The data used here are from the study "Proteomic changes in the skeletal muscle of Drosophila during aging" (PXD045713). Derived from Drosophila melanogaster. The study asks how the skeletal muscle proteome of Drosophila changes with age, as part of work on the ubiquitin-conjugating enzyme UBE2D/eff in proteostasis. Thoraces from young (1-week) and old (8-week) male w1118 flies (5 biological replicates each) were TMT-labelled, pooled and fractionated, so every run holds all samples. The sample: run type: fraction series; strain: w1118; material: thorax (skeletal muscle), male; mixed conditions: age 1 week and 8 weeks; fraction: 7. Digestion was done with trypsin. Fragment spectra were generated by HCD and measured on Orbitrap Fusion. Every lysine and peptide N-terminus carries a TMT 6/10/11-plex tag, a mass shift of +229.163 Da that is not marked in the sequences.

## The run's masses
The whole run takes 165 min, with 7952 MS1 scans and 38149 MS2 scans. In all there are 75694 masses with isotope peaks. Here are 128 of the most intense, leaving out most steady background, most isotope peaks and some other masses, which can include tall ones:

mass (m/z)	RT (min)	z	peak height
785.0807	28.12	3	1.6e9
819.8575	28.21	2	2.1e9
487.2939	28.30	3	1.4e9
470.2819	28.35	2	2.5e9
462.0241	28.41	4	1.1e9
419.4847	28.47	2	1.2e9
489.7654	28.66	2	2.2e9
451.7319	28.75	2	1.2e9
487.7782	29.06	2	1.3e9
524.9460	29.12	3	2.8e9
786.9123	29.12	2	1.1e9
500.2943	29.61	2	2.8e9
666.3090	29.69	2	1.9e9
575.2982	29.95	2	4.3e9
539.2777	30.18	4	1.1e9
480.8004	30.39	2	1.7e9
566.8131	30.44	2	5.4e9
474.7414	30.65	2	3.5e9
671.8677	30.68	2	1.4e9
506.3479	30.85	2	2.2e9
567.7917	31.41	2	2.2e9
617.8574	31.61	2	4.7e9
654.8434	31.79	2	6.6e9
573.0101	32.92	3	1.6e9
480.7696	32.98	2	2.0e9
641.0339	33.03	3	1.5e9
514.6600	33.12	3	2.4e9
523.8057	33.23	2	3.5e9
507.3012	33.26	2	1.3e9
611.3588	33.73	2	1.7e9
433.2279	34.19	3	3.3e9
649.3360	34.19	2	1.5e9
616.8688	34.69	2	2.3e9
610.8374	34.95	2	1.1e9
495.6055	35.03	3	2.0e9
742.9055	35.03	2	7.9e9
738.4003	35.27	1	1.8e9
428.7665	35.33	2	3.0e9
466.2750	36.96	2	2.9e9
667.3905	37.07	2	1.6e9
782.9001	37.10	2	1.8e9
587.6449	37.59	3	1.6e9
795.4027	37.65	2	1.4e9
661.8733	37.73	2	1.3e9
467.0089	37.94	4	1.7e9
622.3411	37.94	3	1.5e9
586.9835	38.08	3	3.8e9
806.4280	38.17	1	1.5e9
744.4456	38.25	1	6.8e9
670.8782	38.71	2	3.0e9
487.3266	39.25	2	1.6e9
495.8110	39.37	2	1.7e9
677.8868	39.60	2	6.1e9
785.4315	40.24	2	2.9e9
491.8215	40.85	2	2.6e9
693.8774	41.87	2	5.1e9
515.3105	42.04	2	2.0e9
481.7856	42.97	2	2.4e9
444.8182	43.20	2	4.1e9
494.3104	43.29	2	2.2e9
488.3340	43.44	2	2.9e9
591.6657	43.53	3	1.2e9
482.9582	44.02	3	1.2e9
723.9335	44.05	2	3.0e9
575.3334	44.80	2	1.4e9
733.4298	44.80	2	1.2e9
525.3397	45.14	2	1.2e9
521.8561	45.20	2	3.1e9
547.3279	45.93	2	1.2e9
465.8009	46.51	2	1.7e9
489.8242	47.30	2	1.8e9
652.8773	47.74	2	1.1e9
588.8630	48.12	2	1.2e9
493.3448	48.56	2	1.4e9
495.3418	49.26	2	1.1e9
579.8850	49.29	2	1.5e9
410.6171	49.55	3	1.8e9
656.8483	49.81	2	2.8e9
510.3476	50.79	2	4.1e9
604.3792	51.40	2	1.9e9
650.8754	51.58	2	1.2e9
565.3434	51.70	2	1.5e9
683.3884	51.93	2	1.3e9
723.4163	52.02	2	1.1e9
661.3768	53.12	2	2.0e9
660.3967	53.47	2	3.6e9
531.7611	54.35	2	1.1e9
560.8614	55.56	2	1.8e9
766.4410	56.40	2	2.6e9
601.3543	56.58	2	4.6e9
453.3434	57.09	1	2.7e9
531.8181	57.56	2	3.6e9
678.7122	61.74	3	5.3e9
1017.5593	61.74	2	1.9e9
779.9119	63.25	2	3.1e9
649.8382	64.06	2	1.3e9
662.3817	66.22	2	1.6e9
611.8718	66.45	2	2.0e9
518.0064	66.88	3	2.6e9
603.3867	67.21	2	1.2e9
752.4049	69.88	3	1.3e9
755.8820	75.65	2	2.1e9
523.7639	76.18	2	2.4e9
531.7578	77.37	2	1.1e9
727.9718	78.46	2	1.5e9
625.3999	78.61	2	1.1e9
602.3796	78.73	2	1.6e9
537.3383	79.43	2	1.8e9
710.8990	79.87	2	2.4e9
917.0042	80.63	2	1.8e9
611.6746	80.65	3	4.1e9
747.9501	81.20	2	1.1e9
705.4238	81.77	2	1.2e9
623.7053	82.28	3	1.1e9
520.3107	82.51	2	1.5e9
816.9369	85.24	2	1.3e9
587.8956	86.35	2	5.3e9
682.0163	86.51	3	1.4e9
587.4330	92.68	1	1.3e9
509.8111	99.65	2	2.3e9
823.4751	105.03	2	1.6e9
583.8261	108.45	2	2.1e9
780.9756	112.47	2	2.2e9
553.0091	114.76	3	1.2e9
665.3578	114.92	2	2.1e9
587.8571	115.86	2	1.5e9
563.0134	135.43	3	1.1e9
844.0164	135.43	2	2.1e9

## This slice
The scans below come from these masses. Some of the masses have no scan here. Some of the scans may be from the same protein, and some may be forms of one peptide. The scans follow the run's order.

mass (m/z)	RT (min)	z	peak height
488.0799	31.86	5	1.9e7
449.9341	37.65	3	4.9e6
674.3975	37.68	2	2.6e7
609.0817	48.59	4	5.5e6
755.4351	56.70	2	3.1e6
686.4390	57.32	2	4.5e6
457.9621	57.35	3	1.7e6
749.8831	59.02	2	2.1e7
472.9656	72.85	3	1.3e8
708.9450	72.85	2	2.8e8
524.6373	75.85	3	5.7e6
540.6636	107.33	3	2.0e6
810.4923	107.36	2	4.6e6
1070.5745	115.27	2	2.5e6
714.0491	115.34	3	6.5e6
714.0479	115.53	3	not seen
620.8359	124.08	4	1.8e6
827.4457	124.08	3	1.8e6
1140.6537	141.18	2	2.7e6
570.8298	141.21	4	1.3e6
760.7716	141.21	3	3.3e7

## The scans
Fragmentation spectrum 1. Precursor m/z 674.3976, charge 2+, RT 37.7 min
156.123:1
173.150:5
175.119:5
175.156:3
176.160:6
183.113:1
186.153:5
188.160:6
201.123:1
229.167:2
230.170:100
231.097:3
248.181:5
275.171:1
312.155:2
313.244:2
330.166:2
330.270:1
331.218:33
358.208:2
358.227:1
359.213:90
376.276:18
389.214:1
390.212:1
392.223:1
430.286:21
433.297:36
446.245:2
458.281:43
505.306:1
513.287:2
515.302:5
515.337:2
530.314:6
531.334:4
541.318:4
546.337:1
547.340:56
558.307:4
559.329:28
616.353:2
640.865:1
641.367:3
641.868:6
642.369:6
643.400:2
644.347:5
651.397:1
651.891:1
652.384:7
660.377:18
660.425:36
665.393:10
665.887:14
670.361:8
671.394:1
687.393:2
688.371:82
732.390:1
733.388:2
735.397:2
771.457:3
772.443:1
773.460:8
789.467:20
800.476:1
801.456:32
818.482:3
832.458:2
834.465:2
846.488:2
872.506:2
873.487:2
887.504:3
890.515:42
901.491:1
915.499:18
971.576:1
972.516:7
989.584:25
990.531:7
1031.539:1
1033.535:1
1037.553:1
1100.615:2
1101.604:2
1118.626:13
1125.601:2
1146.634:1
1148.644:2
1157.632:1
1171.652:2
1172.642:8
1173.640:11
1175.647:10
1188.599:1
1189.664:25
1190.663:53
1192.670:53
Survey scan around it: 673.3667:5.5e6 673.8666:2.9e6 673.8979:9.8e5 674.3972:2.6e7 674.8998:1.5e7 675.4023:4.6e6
What each peak is: {"376.276": "y1", "433.297": "y2", "547.340": "y3", "660.425": "y4", "789.467": "y5", "890.515": "y6", "989.584": "y7", "359.213": "b1", "458.281": "b2", "559.329": "b3", "688.371": "b4", "801.456": "b5", "915.499": "b6", "972.516": "b7", "530.314": "y3-NH3", "643.400": "y4-NH3", "771.457": "y5-H2O", "772.443": "y5-NH3", "872.506": "y6-H2O", "873.487": "y6-NH3", "971.576": "y7-H2O", "541.318": "b3-H2O", "670.361": "b4-H2O", "331.218": "a1", "430.286": "a2", "531.334": "a3", "660.377": "a4", "773.460": "a5", "887.504": "a6", "665.393": "precursor-H2O^2+", "665.887": "precursor-NH3^2+", "183.113": "VT-H2O internal", "201.123": "VT internal", "231.097": "TE internal", "312.155": "VTE-H2O internal", "330.166": "VTE internal", "230.170": "tag ion"}
Peptide: EVTEINGK (99%)

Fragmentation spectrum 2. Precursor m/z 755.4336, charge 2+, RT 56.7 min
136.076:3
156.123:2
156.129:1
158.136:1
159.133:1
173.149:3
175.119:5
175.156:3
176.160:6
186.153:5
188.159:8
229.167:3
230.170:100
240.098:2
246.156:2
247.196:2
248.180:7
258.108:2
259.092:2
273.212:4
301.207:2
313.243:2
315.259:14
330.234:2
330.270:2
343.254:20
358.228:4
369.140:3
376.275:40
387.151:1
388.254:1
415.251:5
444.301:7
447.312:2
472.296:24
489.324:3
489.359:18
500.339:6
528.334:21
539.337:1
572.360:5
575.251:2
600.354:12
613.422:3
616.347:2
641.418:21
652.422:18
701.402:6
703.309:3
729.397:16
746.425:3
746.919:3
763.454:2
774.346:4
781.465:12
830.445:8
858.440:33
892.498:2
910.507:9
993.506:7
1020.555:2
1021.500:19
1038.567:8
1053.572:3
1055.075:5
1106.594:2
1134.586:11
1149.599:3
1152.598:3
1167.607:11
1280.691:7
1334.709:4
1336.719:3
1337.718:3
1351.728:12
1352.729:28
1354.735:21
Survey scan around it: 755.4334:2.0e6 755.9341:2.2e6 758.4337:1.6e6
What each peak is: {"376.275": "y1", "489.359": "y2", "652.422": "y3", "781.465": "y4", "910.507": "y5", "1038.567": "y6", "1167.607": "y7", "343.254": "b1", "472.296": "b2", "600.354": "b3", "729.397": "b4", "858.440": "b5", "1021.500": "b6", "1134.586": "b7", "763.454": "y4-H2O", "892.498": "y5-H2O", "1020.555": "y6-H2O", "1149.599": "y7-H2O", "315.259": "a1", "444.301": "a2", "572.360": "a3", "701.402": "a4", "830.445": "a5", "993.506": "a6", "1106.594": "a7", "746.425": "precursor-H2O^2+", "746.919": "precursor-NH3^2+", "240.098": "EQ-H2O internal", "258.108": "EQ internal", "259.092": "EE internal", "369.140": "EQE-H2O internal", "387.151": "EQE internal", "136.076": "immonium Y", "230.170": "tag ion"}
Peptide: LEQEEYLK (99%)

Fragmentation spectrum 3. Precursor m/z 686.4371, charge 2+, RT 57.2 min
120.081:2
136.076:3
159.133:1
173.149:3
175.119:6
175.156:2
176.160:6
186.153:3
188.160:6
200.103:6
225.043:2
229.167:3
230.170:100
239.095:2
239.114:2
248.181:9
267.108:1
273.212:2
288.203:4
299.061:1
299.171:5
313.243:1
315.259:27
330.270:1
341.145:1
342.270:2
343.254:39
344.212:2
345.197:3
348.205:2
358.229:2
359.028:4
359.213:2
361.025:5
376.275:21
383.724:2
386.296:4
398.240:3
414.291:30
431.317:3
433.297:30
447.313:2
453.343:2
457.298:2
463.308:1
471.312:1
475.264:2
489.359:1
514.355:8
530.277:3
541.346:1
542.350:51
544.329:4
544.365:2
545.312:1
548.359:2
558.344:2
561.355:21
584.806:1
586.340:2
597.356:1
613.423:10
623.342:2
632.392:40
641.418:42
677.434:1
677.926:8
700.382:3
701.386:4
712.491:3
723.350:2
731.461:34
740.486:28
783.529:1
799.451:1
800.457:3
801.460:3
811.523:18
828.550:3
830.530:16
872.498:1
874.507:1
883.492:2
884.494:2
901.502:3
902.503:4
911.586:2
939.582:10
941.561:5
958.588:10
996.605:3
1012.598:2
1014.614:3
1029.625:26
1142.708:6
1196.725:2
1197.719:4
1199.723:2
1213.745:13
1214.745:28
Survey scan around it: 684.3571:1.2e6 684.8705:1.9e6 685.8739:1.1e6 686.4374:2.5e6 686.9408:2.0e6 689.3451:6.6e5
What each peak is: {"376.275": "y1", "433.297": "y2", "561.355": "y3", "632.392": "y4", "731.461": "y5", "830.530": "y6", "958.588": "y7", "1029.625": "y8", "343.254": "b1", "414.291": "b2", "542.350": "b3", "641.418": "b4", "740.486": "b5", "811.523": "b6", "939.582": "b7", "996.605": "b8", "544.329": "y3-NH3", "941.561": "y7-NH3", "1012.598": "y8-NH3", "315.259": "a1", "386.296": "a2", "514.355": "a3", "613.423": "a4", "712.491": "a5", "783.529": "a6", "911.586": "a7", "677.434": "precursor-H2O^2+", "677.926": "precursor-NH3^2+", "200.103": "AQ internal", "299.171": "AQV internal", "398.240": "AQVV internal", "230.170": "tag ion"}
Peptide: IAQVVAQGK (99%)

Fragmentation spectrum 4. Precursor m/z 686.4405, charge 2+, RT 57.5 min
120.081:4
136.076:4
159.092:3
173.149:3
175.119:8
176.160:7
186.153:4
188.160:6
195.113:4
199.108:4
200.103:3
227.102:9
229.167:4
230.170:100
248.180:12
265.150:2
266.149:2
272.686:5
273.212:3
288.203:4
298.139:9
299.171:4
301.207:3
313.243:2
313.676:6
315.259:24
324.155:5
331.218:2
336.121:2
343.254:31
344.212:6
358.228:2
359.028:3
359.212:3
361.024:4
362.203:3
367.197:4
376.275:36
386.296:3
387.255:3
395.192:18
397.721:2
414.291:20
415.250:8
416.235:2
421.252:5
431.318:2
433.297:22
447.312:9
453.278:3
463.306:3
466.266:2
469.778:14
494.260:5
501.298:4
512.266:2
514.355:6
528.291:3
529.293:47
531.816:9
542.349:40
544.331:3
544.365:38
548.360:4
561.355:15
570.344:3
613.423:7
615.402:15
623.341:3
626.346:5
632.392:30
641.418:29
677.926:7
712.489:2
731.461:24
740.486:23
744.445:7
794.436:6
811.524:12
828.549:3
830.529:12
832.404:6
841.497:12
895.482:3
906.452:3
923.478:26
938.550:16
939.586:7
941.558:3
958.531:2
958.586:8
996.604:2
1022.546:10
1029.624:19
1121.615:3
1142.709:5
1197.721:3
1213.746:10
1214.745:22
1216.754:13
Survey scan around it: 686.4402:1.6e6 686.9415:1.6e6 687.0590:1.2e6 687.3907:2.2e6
Same precursor as scan 3 and at about the same time. The peaks in common include that scan's y1, y2, y3, y4, y5, y6, y7 and y8.
What each peak is: {"376.275": "y1", "433.297": "y2", "561.355": "y3", "632.392": "y4", "731.461": "y5", "830.529": "y6", "958.586": "y7", "1029.624": "y8", "343.254": "b1", "414.291": "b2", "542.349": "b3", "641.418": "b4", "740.486": "b5", "811.524": "b6", "939.586": "b7", "996.604": "b8", "544.331": "y3-NH3", "941.558": "y7-NH3", "315.259": "a1", "386.296": "a2", "514.355": "a3", "613.423": "a4", "712.489": "a5", "677.926": "precursor-NH3^2+", "299.171": "AQV internal", "230.170": "tag ion"}
Peptide: IAQVVAQGK (99%)

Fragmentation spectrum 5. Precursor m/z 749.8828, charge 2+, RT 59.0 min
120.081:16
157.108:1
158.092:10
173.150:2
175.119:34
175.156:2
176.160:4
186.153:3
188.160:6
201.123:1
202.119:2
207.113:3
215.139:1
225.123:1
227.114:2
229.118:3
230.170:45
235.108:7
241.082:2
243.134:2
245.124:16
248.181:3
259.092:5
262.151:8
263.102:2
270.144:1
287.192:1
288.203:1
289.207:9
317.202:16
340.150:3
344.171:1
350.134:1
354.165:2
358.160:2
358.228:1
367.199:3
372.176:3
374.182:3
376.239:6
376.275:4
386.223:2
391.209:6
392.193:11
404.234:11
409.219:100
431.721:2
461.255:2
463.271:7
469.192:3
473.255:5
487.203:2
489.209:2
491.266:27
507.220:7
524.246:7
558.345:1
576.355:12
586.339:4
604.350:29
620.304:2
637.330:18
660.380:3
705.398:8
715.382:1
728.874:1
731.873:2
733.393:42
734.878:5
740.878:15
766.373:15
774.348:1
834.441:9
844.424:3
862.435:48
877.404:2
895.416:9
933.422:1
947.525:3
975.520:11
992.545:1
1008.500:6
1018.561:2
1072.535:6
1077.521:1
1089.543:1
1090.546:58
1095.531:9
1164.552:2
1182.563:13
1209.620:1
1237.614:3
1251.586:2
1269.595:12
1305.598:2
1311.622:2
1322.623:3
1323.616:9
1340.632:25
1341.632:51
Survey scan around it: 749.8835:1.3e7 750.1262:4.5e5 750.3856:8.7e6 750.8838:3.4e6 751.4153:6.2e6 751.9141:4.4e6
What each peak is: {"175.119": "y1", "262.151": "y2", "409.219": "y3", "524.246": "y4", "637.330": "y5", "766.373": "y6", "895.416": "y7", "1008.500": "y8", "1095.531": "y9", "1182.563": "y10", "317.202": "b1", "404.234": "b2", "491.266": "b3", "604.350": "b4", "733.393": "b5", "862.435": "b6", "975.520": "b7", "1090.546": "b8", "1237.614": "b9", "157.108": "y1-H2O", "158.092": "y1-NH3", "245.124": "y2-NH3", "391.209": "y3-H2O", "392.193": "y3-NH3", "507.220": "y4-NH3", "620.304": "y5-NH3", "877.404": "y7-H2O", "1077.521": "y9-H2O", "1164.552": "y10-H2O", "386.223": "b2-H2O", "473.255": "b3-H2O", "586.339": "b4-H2O", "715.382": "b5-H2O", "844.424": "b6-H2O", "1072.535": "b8-H2O", "289.207": "a1", "376.239": "a2", "463.271": "a3", "576.355": "a4", "705.398": "a5", "834.441": "a6", "947.525": "a7", "1209.620": "a9", "740.878": "precursor-H2O^2+", "201.123": "SI internal", "207.113": "FS-CO internal", "215.139": "IE-CO internal", "225.123": "IE-H2O internal", "229.118": "LD internal", "235.108": "FS internal", "241.082": "EE-H2O internal", "243.134": "IE internal", "259.092": "EE internal", "263.102": "DF internal", "340.150": "ELD-H2O internal", "350.134": "DFS internal", "354.165": "IEE-H2O internal", "358.160": "ELD internal", "372.176": "IEE internal", "487.203": "EELD internal", "120.081": "immonium F", "230.170": "tag ion"}
Peptide: SSSIEELDFSR (99%)

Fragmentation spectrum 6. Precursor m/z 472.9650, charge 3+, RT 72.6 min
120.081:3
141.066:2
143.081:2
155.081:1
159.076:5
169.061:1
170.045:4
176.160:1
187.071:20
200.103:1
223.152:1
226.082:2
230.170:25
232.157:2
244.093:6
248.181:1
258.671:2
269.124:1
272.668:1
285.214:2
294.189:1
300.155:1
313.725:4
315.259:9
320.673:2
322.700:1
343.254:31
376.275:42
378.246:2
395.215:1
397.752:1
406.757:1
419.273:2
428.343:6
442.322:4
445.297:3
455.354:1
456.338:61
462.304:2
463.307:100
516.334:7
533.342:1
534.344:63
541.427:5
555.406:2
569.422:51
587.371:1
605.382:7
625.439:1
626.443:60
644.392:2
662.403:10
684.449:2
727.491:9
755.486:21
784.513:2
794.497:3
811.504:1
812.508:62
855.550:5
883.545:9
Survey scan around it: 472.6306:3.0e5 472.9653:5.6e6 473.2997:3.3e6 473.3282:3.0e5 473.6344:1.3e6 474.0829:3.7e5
What each peak is: {"376.275": "y1", "463.307": "y2", "232.157": "y2^2+", "534.344": "y3", "605.382": "y4", "662.403": "y5", "343.254": "b1", "456.338": "b2", "569.422": "b3", "626.443": "b4", "755.486": "b5", "812.508": "b6", "883.545": "b7", "445.297": "y2-H2O", "223.152": "y2-H2O^2+", "516.334": "y3-H2O", "258.671": "y3-H2O^2+", "587.371": "y4-H2O", "294.189": "y4-H2O^2+", "644.392": "y5-H2O", "322.700": "y5-H2O^2+", "794.497": "b6-H2O", "315.259": "a1", "428.343": "a2", "541.427": "a3", "727.491": "a5", "784.513": "a6", "855.550": "a7", "141.066": "AS-H2O internal", "143.081": "AA internal", "159.076": "AS internal", "169.061": "GE-H2O internal", "187.071": "GE internal", "200.103": "GAA internal", "226.082": "GEG-H2O internal", "244.093": "GEG internal", "300.155": "LGE internal", "230.170": "tag ion"}
Peptide: LLLGEGAASK (99%)

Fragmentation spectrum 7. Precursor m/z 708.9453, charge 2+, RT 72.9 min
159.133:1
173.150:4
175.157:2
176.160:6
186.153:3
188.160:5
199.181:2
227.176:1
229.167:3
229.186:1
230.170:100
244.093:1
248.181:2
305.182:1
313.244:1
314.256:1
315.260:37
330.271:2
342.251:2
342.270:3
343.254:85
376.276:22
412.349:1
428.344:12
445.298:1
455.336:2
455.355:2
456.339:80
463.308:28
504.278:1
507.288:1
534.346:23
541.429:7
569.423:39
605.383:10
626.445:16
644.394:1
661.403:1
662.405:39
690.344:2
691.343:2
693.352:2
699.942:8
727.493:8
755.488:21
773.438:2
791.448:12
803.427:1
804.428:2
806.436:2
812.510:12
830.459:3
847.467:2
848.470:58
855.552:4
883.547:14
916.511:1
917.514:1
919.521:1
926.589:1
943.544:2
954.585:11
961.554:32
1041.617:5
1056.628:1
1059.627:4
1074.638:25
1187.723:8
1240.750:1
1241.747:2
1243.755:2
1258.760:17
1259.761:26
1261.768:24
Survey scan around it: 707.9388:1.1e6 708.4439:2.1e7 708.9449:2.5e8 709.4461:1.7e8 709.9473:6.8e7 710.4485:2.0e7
Same neutral mass as scan 6, in a different charge state and at about the same time. Shared peaks include that scan's b5, b6, b7, y1, y2, y3, y4 and y5.
What each peak is: {"376.276": "y1", "463.308": "y2", "534.346": "y3", "605.383": "y4", "662.405": "y5", "791.448": "y6", "848.470": "y7", "961.554": "y8", "1074.638": "y9", "343.254": "b1", "456.339": "b2", "569.423": "b3", "626.445": "b4", "755.488": "b5", "812.510": "b6", "883.547": "b7", "954.585": "b8", "1041.617": "b9", "445.298": "y2-H2O", "644.394": "y5-H2O", "773.438": "y6-H2O", "830.459": "y7-H2O", "943.544": "y8-H2O", "1056.628": "y9-H2O", "315.260": "a1", "428.344": "a2", "541.429": "a3", "727.493": "a5", "855.552": "a7", "926.589": "a8", "699.942": "precursor-H2O^2+", "199.181": "LL-CO internal", "227.176": "LL internal", "244.093": "GEG internal", "230.170": "tag ion"}
Peptide: LLLGEGAASK (99%)

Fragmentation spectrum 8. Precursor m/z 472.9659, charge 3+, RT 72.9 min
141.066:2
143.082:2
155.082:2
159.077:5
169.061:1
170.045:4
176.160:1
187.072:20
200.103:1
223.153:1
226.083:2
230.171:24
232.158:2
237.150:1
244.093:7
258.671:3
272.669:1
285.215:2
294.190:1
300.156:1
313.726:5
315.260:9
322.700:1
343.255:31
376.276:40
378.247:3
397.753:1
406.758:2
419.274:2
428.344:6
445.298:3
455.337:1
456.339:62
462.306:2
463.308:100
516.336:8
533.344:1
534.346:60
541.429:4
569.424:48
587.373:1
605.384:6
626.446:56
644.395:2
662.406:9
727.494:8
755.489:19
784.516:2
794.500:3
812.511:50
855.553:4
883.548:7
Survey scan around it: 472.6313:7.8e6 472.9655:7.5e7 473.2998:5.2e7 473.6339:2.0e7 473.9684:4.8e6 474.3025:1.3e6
Same neutral mass as scan 7, at another charge and at about the same time. The peaks in common include scan 7's b5, b6, b7, y1, y2, y3, y4 and y5.
What each peak is: {"376.276": "y1", "463.308": "y2", "232.158": "y2^2+", "534.346": "y3", "605.384": "y4", "662.406": "y5", "343.255": "b1", "456.339": "b2", "569.424": "b3", "626.446": "b4", "755.489": "b5", "812.511": "b6", "883.548": "b7", "445.298": "y2-H2O", "223.153": "y2-H2O^2+", "516.336": "y3-H2O", "258.671": "y3-H2O^2+", "587.373": "y4-H2O", "294.190": "y4-H2O^2+", "644.395": "y5-H2O", "322.700": "y5-H2O^2+", "794.500": "b6-H2O", "315.260": "a1", "428.344": "a2", "541.429": "a3", "727.494": "a5", "784.516": "a6", "855.553": "a7", "141.066": "AS-H2O internal", "143.082": "AA internal", "159.077": "AS internal", "169.061": "GE-H2O internal", "187.072": "GE internal", "200.103": "GAA internal", "226.083": "GEG-H2O internal", "244.093": "GEG internal", "300.156": "LGE internal", "230.171": "tag ion"}
Peptide: LLLGEGAASK (99%)

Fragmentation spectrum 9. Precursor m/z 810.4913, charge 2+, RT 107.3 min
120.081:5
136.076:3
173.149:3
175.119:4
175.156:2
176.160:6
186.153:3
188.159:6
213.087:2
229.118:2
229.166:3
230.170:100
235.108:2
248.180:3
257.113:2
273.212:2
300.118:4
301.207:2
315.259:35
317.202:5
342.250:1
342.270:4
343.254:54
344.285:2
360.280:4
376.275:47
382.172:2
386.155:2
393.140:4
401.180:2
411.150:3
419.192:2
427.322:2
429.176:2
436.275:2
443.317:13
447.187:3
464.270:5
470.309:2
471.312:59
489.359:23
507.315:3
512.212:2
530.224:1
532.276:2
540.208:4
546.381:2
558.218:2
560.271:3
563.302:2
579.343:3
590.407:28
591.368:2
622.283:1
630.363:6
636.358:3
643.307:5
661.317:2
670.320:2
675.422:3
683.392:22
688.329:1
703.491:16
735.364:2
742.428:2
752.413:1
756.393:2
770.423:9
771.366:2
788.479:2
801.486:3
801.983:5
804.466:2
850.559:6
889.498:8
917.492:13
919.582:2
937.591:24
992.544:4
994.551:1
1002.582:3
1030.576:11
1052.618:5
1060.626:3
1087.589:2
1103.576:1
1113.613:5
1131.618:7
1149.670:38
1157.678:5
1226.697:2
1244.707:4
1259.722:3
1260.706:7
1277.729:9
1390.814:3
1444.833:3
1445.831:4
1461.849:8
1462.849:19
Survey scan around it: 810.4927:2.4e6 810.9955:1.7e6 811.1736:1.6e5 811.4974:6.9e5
What each peak is: {"376.275": "y1", "489.359": "y2", "590.407": "y3", "703.491": "y4", "850.559": "y5", "937.591": "y6", "1052.618": "y7", "1149.670": "y8", "1277.729": "y9", "343.254": "b1", "471.312": "b2", "683.392": "b4", "770.423": "b5", "917.492": "b6", "1030.576": "b7", "1131.618": "b8", "1244.707": "b9", "919.582": "y6-H2O", "1259.722": "y9-H2O", "1260.706": "y9-NH3", "630.363": "y9-H2O^2+", "752.413": "b5-H2O", "1113.613": "b8-H2O", "1226.697": "b9-H2O", "315.259": "a1", "443.317": "a2", "742.428": "a5", "889.498": "a6", "1002.582": "a7", "801.486": "precursor-H2O^2+", "801.983": "precursor-NH3^2+", "213.087": "PD internal", "235.108": "SF internal", "300.118": "PDS internal", "447.187": "PDSF internal", "560.271": "PDSFL internal", "661.317": "PDSFLT internal", "120.081": "immonium F", "230.170": "tag ion"}
Peptide: IQPDSFLTLK (99%)

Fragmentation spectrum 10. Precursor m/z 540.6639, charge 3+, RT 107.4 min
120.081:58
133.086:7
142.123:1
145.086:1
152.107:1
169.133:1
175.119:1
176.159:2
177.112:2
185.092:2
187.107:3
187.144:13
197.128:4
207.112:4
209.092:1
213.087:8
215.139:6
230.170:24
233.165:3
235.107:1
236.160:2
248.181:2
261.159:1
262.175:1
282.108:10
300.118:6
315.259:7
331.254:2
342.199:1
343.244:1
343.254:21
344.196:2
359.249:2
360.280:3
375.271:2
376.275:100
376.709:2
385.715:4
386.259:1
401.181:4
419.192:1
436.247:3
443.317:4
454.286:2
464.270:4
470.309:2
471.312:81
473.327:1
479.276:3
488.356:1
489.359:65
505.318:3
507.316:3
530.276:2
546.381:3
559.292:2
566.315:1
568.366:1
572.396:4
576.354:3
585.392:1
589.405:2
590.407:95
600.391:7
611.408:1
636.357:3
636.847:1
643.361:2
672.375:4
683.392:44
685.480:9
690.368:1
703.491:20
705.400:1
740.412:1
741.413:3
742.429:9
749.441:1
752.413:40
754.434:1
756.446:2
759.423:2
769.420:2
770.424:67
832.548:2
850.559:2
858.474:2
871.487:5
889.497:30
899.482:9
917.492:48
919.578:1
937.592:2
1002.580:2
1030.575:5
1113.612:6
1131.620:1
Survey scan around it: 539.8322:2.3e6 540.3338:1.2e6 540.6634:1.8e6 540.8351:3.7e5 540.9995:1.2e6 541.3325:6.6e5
The same neutral mass as scan 9, in a different charge state and at about the same time. Shared peaks include scan 9's b7, b8, y1, y2, y3, y4, y5 and y6.
What each peak is: {"376.275": "y1", "489.359": "y2", "590.407": "y3", "703.491": "y4", "850.559": "y5", "937.592": "y6", "343.254": "b1", "471.312": "b2", "568.366": "b3", "683.392": "b4", "770.424": "b5", "917.492": "b6", "1030.575": "b7", "1131.620": "b8", "359.249": "y1-NH3", "572.396": "y3-H2O", "685.480": "y4-H2O", "343.244": "y4-H2O^2+", "832.548": "y5-H2O", "919.578": "y6-H2O", "454.286": "b2-NH3", "752.413": "b5-H2O", "899.482": "b6-H2O", "1113.612": "b8-H2O", "315.259": "a1", "443.317": "a2", "742.429": "a5", "889.497": "a6", "1002.580": "a7", "185.092": "PD-CO internal", "187.144": "LT-CO internal", "197.128": "LT-H2O internal", "207.112": "SF-CO internal", "213.087": "PD internal", "215.139": "LT internal", "233.165": "FL-CO internal", "235.107": "SF internal", "261.159": "FL internal", "282.108": "PDS-H2O internal", "300.118": "PDS internal", "120.081": "immonium F", "230.170": "tag ion"}
Peptide: IQPDSFLTLK (99%)

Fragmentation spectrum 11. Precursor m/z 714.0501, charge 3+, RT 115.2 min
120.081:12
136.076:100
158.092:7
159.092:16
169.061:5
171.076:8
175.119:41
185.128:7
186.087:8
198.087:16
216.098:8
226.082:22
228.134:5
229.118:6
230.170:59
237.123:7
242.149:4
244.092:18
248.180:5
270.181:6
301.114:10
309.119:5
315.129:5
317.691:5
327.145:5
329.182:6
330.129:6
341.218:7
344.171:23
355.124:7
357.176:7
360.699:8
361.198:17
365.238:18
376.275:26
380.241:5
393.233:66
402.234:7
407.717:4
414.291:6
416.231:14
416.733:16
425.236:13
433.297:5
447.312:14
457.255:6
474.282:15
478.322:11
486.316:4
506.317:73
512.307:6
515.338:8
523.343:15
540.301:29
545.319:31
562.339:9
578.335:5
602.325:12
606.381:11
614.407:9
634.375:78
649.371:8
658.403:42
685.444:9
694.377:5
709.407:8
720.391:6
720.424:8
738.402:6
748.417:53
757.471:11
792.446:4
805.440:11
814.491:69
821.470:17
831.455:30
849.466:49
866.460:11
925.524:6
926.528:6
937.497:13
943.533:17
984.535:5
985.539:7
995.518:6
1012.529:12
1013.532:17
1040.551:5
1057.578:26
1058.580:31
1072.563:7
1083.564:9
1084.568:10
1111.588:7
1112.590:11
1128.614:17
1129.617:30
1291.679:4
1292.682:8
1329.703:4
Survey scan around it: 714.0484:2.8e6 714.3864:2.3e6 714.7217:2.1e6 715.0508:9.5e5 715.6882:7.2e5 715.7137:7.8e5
What each peak is: {"175.119": "y1", "361.198": "y2", "474.282": "y3", "545.319": "y4", "658.403": "y5", "757.471": "y6", "814.491": "y7", "943.533": "y8", "1057.578": "y9", "1128.614": "y10", "1291.679": "y11", "393.233": "b1", "506.317": "b2", "634.375": "b3", "748.417": "b4", "849.466": "b5", "1012.529": "b6", "1083.564": "b7", "158.092": "y1-NH3", "344.171": "y2-NH3", "457.255": "y3-NH3", "925.524": "y8-H2O", "1040.551": "y9-NH3", "1111.588": "y10-NH3", "831.455": "b5-H2O", "365.238": "a1", "478.322": "a2", "606.381": "a3", "720.424": "a4", "821.470": "a5", "984.535": "a6", "185.128": "LA internal", "186.087": "AN internal", "198.087": "NT-H2O internal", "216.098": "NT internal", "226.082": "NE-H2O internal", "242.149": "LQ internal", "244.092": "NE internal", "270.181": "GVL internal", "301.114": "NEG internal", "315.129": "ANE internal", "341.218": "GVLA internal", "136.076": "immonium Y", "159.092": "immonium W", "230.170": "tag ion", "926.528": "y8-H2O iso1", "1058.580": "y9 iso1", "1084.568": "b7 iso1"}
Peptide: YLQNTYANEGVLALWR (99%)

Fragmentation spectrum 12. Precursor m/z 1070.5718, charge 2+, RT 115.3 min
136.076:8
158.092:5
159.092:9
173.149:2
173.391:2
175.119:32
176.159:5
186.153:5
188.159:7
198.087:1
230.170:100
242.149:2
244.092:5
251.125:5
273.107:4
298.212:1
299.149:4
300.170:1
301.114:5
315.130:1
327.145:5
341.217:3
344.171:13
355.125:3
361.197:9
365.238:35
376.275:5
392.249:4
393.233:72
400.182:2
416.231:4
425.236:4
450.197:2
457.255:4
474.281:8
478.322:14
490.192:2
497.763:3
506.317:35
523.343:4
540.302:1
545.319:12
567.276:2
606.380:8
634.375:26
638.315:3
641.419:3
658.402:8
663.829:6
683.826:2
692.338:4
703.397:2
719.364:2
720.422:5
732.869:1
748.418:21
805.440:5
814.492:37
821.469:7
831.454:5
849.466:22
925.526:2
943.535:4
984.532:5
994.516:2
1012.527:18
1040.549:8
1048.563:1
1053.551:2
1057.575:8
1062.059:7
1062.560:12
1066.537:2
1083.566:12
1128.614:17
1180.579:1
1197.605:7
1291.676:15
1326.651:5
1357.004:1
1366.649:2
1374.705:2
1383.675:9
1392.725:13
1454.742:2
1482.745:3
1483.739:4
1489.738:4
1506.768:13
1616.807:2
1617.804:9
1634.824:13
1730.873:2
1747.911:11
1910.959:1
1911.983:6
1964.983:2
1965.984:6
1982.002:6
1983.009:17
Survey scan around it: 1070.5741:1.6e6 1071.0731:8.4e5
The same neutral mass as scan 11, at another charge and at about the same time. The peaks in common include that scan's y3, y4, y5, y7, y8, y9, y10 and y11.
What each peak is: {"175.119": "y1", "361.197": "y2", "474.281": "y3", "545.319": "y4", "658.402": "y5", "814.492": "y7", "943.535": "y8", "1057.575": "y9", "1128.614": "y10", "1291.676": "y11", "1392.725": "y12", "1506.768": "y13", "1634.824": "y14", "1747.911": "y15", "393.233": "b1", "506.317": "b2", "634.375": "b3", "748.418": "b4", "849.466": "b5", "1012.527": "b6", "1083.566": "b7", "1197.605": "b8", "1326.651": "b9", "1383.675": "b10", "1482.745": "b11", "158.092": "y1-NH3", "344.171": "y2-NH3", "457.255": "y3-NH3", "925.526": "y8-H2O", "1040.549": "y9-NH3", "1374.705": "y12-H2O", "1489.738": "y13-NH3", "1616.807": "y14-H2O", "1617.804": "y14-NH3", "1730.873": "y15-NH3", "831.454": "b5-H2O", "994.516": "b6-H2O", "1066.537": "b7-NH3", "1180.579": "b8-NH3", "1366.649": "b10-NH3", "365.238": "a1", "478.322": "a2", "606.380": "a3", "720.422": "a4", "821.469": "a5", "984.532": "a6", "1454.742": "a11", "1062.059": "precursor-NH3^2+", "242.149": "LQ internal", "244.092": "NE internal", "298.212": "LAL internal", "300.170": "LW internal", "301.114": "NEG internal", "315.130": "ANE internal", "341.217": "GVLA internal", "400.182": "NEGV internal", "450.197": "NTYA internal", "136.076": "immonium Y", "159.092": "immonium W", "230.170": "tag ion", "1062.560": "precursor-NH3^2+ iso1", "1483.739": "b11 iso1"}
Peptide: YLQNTYANEGVLALWR (99%)

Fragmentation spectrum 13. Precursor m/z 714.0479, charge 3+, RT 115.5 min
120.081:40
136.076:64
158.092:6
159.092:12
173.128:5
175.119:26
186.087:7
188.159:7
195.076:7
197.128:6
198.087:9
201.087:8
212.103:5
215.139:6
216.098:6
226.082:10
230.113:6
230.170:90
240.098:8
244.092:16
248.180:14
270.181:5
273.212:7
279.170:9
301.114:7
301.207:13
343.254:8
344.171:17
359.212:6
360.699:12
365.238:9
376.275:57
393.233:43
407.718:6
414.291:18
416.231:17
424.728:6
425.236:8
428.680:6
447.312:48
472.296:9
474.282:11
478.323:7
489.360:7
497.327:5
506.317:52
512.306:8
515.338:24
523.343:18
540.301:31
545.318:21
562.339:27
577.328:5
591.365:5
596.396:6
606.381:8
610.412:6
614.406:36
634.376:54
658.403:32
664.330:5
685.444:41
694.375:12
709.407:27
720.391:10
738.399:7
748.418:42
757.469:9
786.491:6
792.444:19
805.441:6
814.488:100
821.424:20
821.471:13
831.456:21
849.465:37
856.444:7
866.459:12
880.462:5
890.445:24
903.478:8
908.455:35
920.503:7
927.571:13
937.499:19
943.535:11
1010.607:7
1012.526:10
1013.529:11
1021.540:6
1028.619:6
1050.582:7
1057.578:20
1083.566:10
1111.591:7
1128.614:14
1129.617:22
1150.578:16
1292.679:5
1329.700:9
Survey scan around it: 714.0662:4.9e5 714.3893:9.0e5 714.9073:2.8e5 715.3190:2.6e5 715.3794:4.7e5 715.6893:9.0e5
Same precursor as scan 11 and at about the same time. Recurring here: scan 11's y3, y4, y5, y6, y7, y8, y9 and y10.
What each peak is: {"175.119": "y1", "474.282": "y3", "545.318": "y4", "658.403": "y5", "757.469": "y6", "814.488": "y7", "943.535": "y8", "1057.578": "y9", "1128.614": "y10", "393.233": "b1", "506.317": "b2", "634.376": "b3", "748.418": "b4", "849.465": "b5", "1012.526": "b6", "1083.566": "b7", "158.092": "y1-NH3", "344.171": "y2-NH3", "1111.591": "y10-NH3", "831.456": "b5-H2O", "365.238": "a1", "478.323": "a2", "606.381": "a3", "821.471": "a5", "270.181": "GVL internal", "301.114": "NEG internal", "136.076": "immonium Y", "159.092": "immonium W", "230.170": "tag ion", "1013.529": "b6 iso1"}
Peptide: YLQNTYANEGVLALWR (99%)

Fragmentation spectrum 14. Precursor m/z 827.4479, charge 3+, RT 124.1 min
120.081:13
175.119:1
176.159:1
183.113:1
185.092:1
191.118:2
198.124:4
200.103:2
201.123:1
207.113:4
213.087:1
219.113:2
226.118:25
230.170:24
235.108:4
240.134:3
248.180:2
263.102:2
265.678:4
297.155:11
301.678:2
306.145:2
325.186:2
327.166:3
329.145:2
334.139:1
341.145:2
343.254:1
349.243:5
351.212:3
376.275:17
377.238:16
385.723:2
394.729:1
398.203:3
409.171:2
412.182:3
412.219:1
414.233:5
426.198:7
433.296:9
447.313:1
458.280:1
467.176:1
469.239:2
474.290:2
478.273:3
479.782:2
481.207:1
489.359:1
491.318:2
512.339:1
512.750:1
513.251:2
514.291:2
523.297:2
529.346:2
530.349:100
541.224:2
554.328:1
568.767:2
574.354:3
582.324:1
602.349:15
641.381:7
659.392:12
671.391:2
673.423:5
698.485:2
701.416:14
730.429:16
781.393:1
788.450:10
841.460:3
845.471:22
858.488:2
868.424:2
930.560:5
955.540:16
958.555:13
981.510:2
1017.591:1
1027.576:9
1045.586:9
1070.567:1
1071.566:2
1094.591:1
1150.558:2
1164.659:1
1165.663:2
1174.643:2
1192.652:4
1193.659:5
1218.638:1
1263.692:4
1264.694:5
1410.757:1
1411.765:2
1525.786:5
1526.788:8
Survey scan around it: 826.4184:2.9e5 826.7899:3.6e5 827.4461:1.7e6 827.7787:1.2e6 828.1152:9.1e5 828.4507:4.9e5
What each peak is: {"376.275": "y1", "433.296": "y2", "530.349": "y3", "265.678": "y3^2+", "659.392": "y4", "730.429": "y5", "858.488": "y6", "955.540": "y7", "478.273": "y7^2+", "1070.567": "y8", "377.238": "b1", "474.290": "b2", "602.349": "b3", "701.416": "b4", "788.450": "b5", "845.471": "b6", "958.555": "b7", "1045.586": "b8", "1192.652": "b9", "1263.692": "b10", "1410.757": "b11", "1525.786": "b12", "512.339": "y3-H2O", "641.381": "y4-H2O", "841.460": "y6-NH3", "1027.576": "b8-H2O", "1174.643": "b9-H2O", "349.243": "a1", "574.354": "a3", "673.423": "a4", "930.560": "a7", "1017.591": "a8", "1164.659": "a9", "183.113": "IS-H2O internal", "185.092": "DP-CO internal", "191.118": "FA-CO internal", "198.124": "PQ-CO internal", "200.103": "QA internal", "201.123": "IS internal", "207.113": "SF-CO internal", "213.087": "DP internal", "219.113": "FA internal", "226.118": "PQ internal", "235.108": "SF internal", "263.102": "FD internal", "297.155": "PQA internal", "306.145": "SFA internal", "325.186": "PQV internal", "329.145": "QAE internal", "334.139": "AFD internal", "341.145": "DPQ internal", "412.182": "DPQA internal", "412.219": "PQVS internal", "426.198": "PQAE internal", "469.239": "PQVSG internal", "481.207": "FAFD internal", "582.324": "PQVSGI internal", "120.081": "immonium F", "230.170": "tag ion", "1071.566": "y8 iso1", "1193.659": "b9 iso1", "1264.694": "b10 iso1", "1411.765": "b11 iso1", "1526.788": "b12 iso1"}
Peptide: FPQVSGISFAFDPQAEPGK (99%)

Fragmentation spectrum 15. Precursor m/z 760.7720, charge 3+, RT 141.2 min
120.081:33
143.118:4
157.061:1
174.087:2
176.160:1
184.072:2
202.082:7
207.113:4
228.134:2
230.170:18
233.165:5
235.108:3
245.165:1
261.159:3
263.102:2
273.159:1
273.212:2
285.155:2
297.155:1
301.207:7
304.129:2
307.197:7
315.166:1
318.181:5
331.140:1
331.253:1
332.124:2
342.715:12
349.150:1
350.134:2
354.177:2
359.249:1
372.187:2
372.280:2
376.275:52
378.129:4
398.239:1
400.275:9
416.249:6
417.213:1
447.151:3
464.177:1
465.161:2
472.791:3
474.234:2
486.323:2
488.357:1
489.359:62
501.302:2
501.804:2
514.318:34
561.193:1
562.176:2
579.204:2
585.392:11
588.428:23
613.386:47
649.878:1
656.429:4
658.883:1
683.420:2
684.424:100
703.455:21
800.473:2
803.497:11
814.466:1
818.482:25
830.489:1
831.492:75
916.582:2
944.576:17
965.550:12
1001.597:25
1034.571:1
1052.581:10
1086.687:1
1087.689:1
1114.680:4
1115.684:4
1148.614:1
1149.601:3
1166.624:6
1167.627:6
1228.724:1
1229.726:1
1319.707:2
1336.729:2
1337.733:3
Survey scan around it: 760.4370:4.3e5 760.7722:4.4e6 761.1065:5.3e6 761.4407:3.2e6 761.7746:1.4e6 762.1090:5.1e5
What each peak is: {"376.275": "y1", "489.359": "y2", "588.428": "y3", "703.455": "y4", "818.482": "y5", "965.550": "y6", "1052.581": "y7", "1166.624": "y8", "1336.729": "y10", "301.207": "b1", "400.275": "b2", "514.318": "b3", "613.386": "b4", "684.424": "b5", "831.492": "b6", "944.576": "b7", "1001.597": "b8", "1114.680": "b9", "1228.724": "b10", "359.249": "y1-NH3", "800.473": "y5-H2O", "1034.571": "y7-H2O", "1148.614": "y8-H2O", "1149.601": "y8-NH3", "1319.707": "y10-NH3", "814.466": "b6-NH3", "273.212": "a1", "372.280": "a2", "486.323": "a3", "585.392": "a4", "656.429": "a5", "803.497": "a6", "916.582": "a7", "1086.687": "a9", "174.087": "NS-CO internal", "184.072": "NS-H2O internal", "202.082": "NS internal", "207.113": "SF-CO internal", "228.134": "LN internal", "233.165": "FI-CO internal", "235.108": "SF internal", "261.159": "FI internal", "263.102": "FD internal", "285.155": "NVA internal", "297.155": "LNS-H2O internal", "315.166": "LNS internal", "318.181": "VAF internal", "331.140": "NSF-H2O internal", "332.124": "SFD-H2O internal", "349.150": "NSF internal", "350.134": "SFD internal", "372.187": "GLNS internal", "378.129": "FDD internal", "398.239": "IGLN internal", "464.177": "NSFD internal", "465.161": "SFDD internal", "120.081": "immonium F", "230.170": "tag ion", "1087.689": "a9 iso1", "1115.684": "b9 iso1", "1167.627": "y8 iso1", "1229.726": "b10 iso1", "1337.733": "y10 iso1"}
Peptide: AVNVAFIGLNSFDDVLK (99%)

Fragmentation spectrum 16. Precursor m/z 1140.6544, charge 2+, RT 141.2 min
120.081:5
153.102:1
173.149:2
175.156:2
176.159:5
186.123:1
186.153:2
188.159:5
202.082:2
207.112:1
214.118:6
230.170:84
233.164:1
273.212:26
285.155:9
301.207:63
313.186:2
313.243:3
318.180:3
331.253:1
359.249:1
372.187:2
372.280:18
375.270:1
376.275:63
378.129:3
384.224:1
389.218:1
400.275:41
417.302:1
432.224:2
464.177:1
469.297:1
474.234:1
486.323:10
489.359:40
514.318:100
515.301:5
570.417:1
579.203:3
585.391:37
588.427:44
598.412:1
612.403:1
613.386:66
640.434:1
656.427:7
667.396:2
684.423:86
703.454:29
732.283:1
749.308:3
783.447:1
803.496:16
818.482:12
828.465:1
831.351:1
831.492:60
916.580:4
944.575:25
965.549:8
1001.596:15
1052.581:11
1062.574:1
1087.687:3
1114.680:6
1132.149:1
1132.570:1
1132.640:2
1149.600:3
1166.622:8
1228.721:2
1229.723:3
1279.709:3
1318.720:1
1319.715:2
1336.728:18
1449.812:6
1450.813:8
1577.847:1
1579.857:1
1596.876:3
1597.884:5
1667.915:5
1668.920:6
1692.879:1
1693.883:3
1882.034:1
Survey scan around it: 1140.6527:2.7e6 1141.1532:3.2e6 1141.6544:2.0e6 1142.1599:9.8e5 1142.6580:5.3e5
The same neutral mass as scan 15, at another charge and at about the same time. The peaks in common include that scan's y2, y3, y4, y5, y6, y7, y8 and y10.
What each peak is: {"376.275": "y1", "489.359": "y2", "588.427": "y3", "703.454": "y4", "818.482": "y5", "965.549": "y6", "1052.581": "y7", "1166.622": "y8", "1279.709": "y9", "1336.728": "y10", "1449.812": "y11", "1596.876": "y12", "1667.915": "y13", "301.207": "b1", "400.275": "b2", "514.318": "b3", "613.386": "b4", "684.423": "b5", "831.492": "b6", "944.575": "b7", "1001.596": "b8", "1114.680": "b9", "1228.721": "b10", "1577.847": "b13", "1692.879": "b14", "359.249": "y1-NH3", "570.417": "y3-H2O", "1149.600": "y8-NH3", "1318.720": "y10-H2O", "1579.857": "y12-NH3", "667.396": "b5-NH3", "273.212": "a1", "372.280": "a2", "486.323": "a3", "585.391": "a4", "656.427": "a5", "803.496": "a6", "916.580": "a7", "186.123": "VN-CO internal", "202.082": "NS internal", "214.118": "VN internal", "285.155": "NVA internal", "313.186": "VNV internal", "318.180": "VAF internal", "372.187": "GLNS internal", "378.129": "FDD internal", "384.224": "VNVA internal", "389.218": "AFIG internal", "432.224": "NVAF internal", "464.177": "NSFD internal", "120.081": "immonium F", "230.170": "tag ion", "1229.723": "b10 iso1", "1450.813": "y11 iso1", "1597.884": "y12 iso1", "1668.920": "y13 iso1"}
Peptide: AVNVAFIGLNSFDDVLK (99%)

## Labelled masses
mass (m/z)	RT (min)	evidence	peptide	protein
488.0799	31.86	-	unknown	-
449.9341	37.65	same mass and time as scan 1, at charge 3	EVTEINGK	Uncharacterized protein, isoform C (A8DY95)
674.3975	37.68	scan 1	EVTEINGK	Uncharacterized protein, isoform C (A8DY95)
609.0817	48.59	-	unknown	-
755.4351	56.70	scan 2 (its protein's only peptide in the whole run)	LEQEEYLK	didum (rests on one peptide)
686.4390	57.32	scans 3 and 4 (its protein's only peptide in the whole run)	IAQVVAQGK	MIP14235p (F2FB69) (rests on one peptide)
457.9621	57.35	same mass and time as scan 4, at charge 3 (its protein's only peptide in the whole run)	IAQVVAQGK	MIP14235p (F2FB69) (rests on one peptide)
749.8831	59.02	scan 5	SSSIEELDFSR	Gp150
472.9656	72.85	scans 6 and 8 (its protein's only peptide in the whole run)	LLLGEGAASK	AQP (rests on one peptide)
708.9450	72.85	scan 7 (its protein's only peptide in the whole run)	LLLGEGAASK	AQP (rests on one peptide)
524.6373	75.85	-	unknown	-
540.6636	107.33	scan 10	IQPDSFLTLK	Gp150
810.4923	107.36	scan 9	IQPDSFLTLK	Gp150
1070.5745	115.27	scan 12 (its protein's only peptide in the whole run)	YLQNTYANEGVLALWR	DPCoAC (rests on one peptide)
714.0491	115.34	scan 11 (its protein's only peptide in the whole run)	YLQNTYANEGVLALWR	DPCoAC (rests on one peptide)
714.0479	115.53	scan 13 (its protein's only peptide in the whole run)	YLQNTYANEGVLALWR	DPCoAC (rests on one peptide)
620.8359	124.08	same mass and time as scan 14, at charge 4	FPQVSGISFAFDPQAEPGK	Uncharacterized protein, isoform C (A8DY95)
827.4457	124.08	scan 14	FPQVSGISFAFDPQAEPGK	Uncharacterized protein, isoform C (A8DY95)
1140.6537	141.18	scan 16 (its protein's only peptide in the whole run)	AVNVAFIGLNSFDDVLK	D-2-hydroxyglutarate dehydrogenase, mitochondrial (A0A0F6QCQ6) (rests on one peptide)
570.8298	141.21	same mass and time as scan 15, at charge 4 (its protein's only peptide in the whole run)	AVNVAFIGLNSFDDVLK	D-2-hydroxyglutarate dehydrogenase, mitochondrial (A0A0F6QCQ6) (rests on one peptide)
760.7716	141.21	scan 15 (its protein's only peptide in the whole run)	AVNVAFIGLNSFDDVLK	D-2-hydroxyglutarate dehydrogenase, mitochondrial (A0A0F6QCQ6) (rests on one peptide)

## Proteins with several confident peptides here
- Scans 1 and 14: 2 peptides of Uncharacterized protein, isoform C (Dmel\CG11883, A8DY95). These scans cover residues 423-430 and 594-612 of its 792 residues.
- Scans 5, 9 and 10: 2 peptides of Gp150, isoform D (Gp150, Q8MLT4). These scans cover residues 389-399 and 521-530 of its 1076 residues.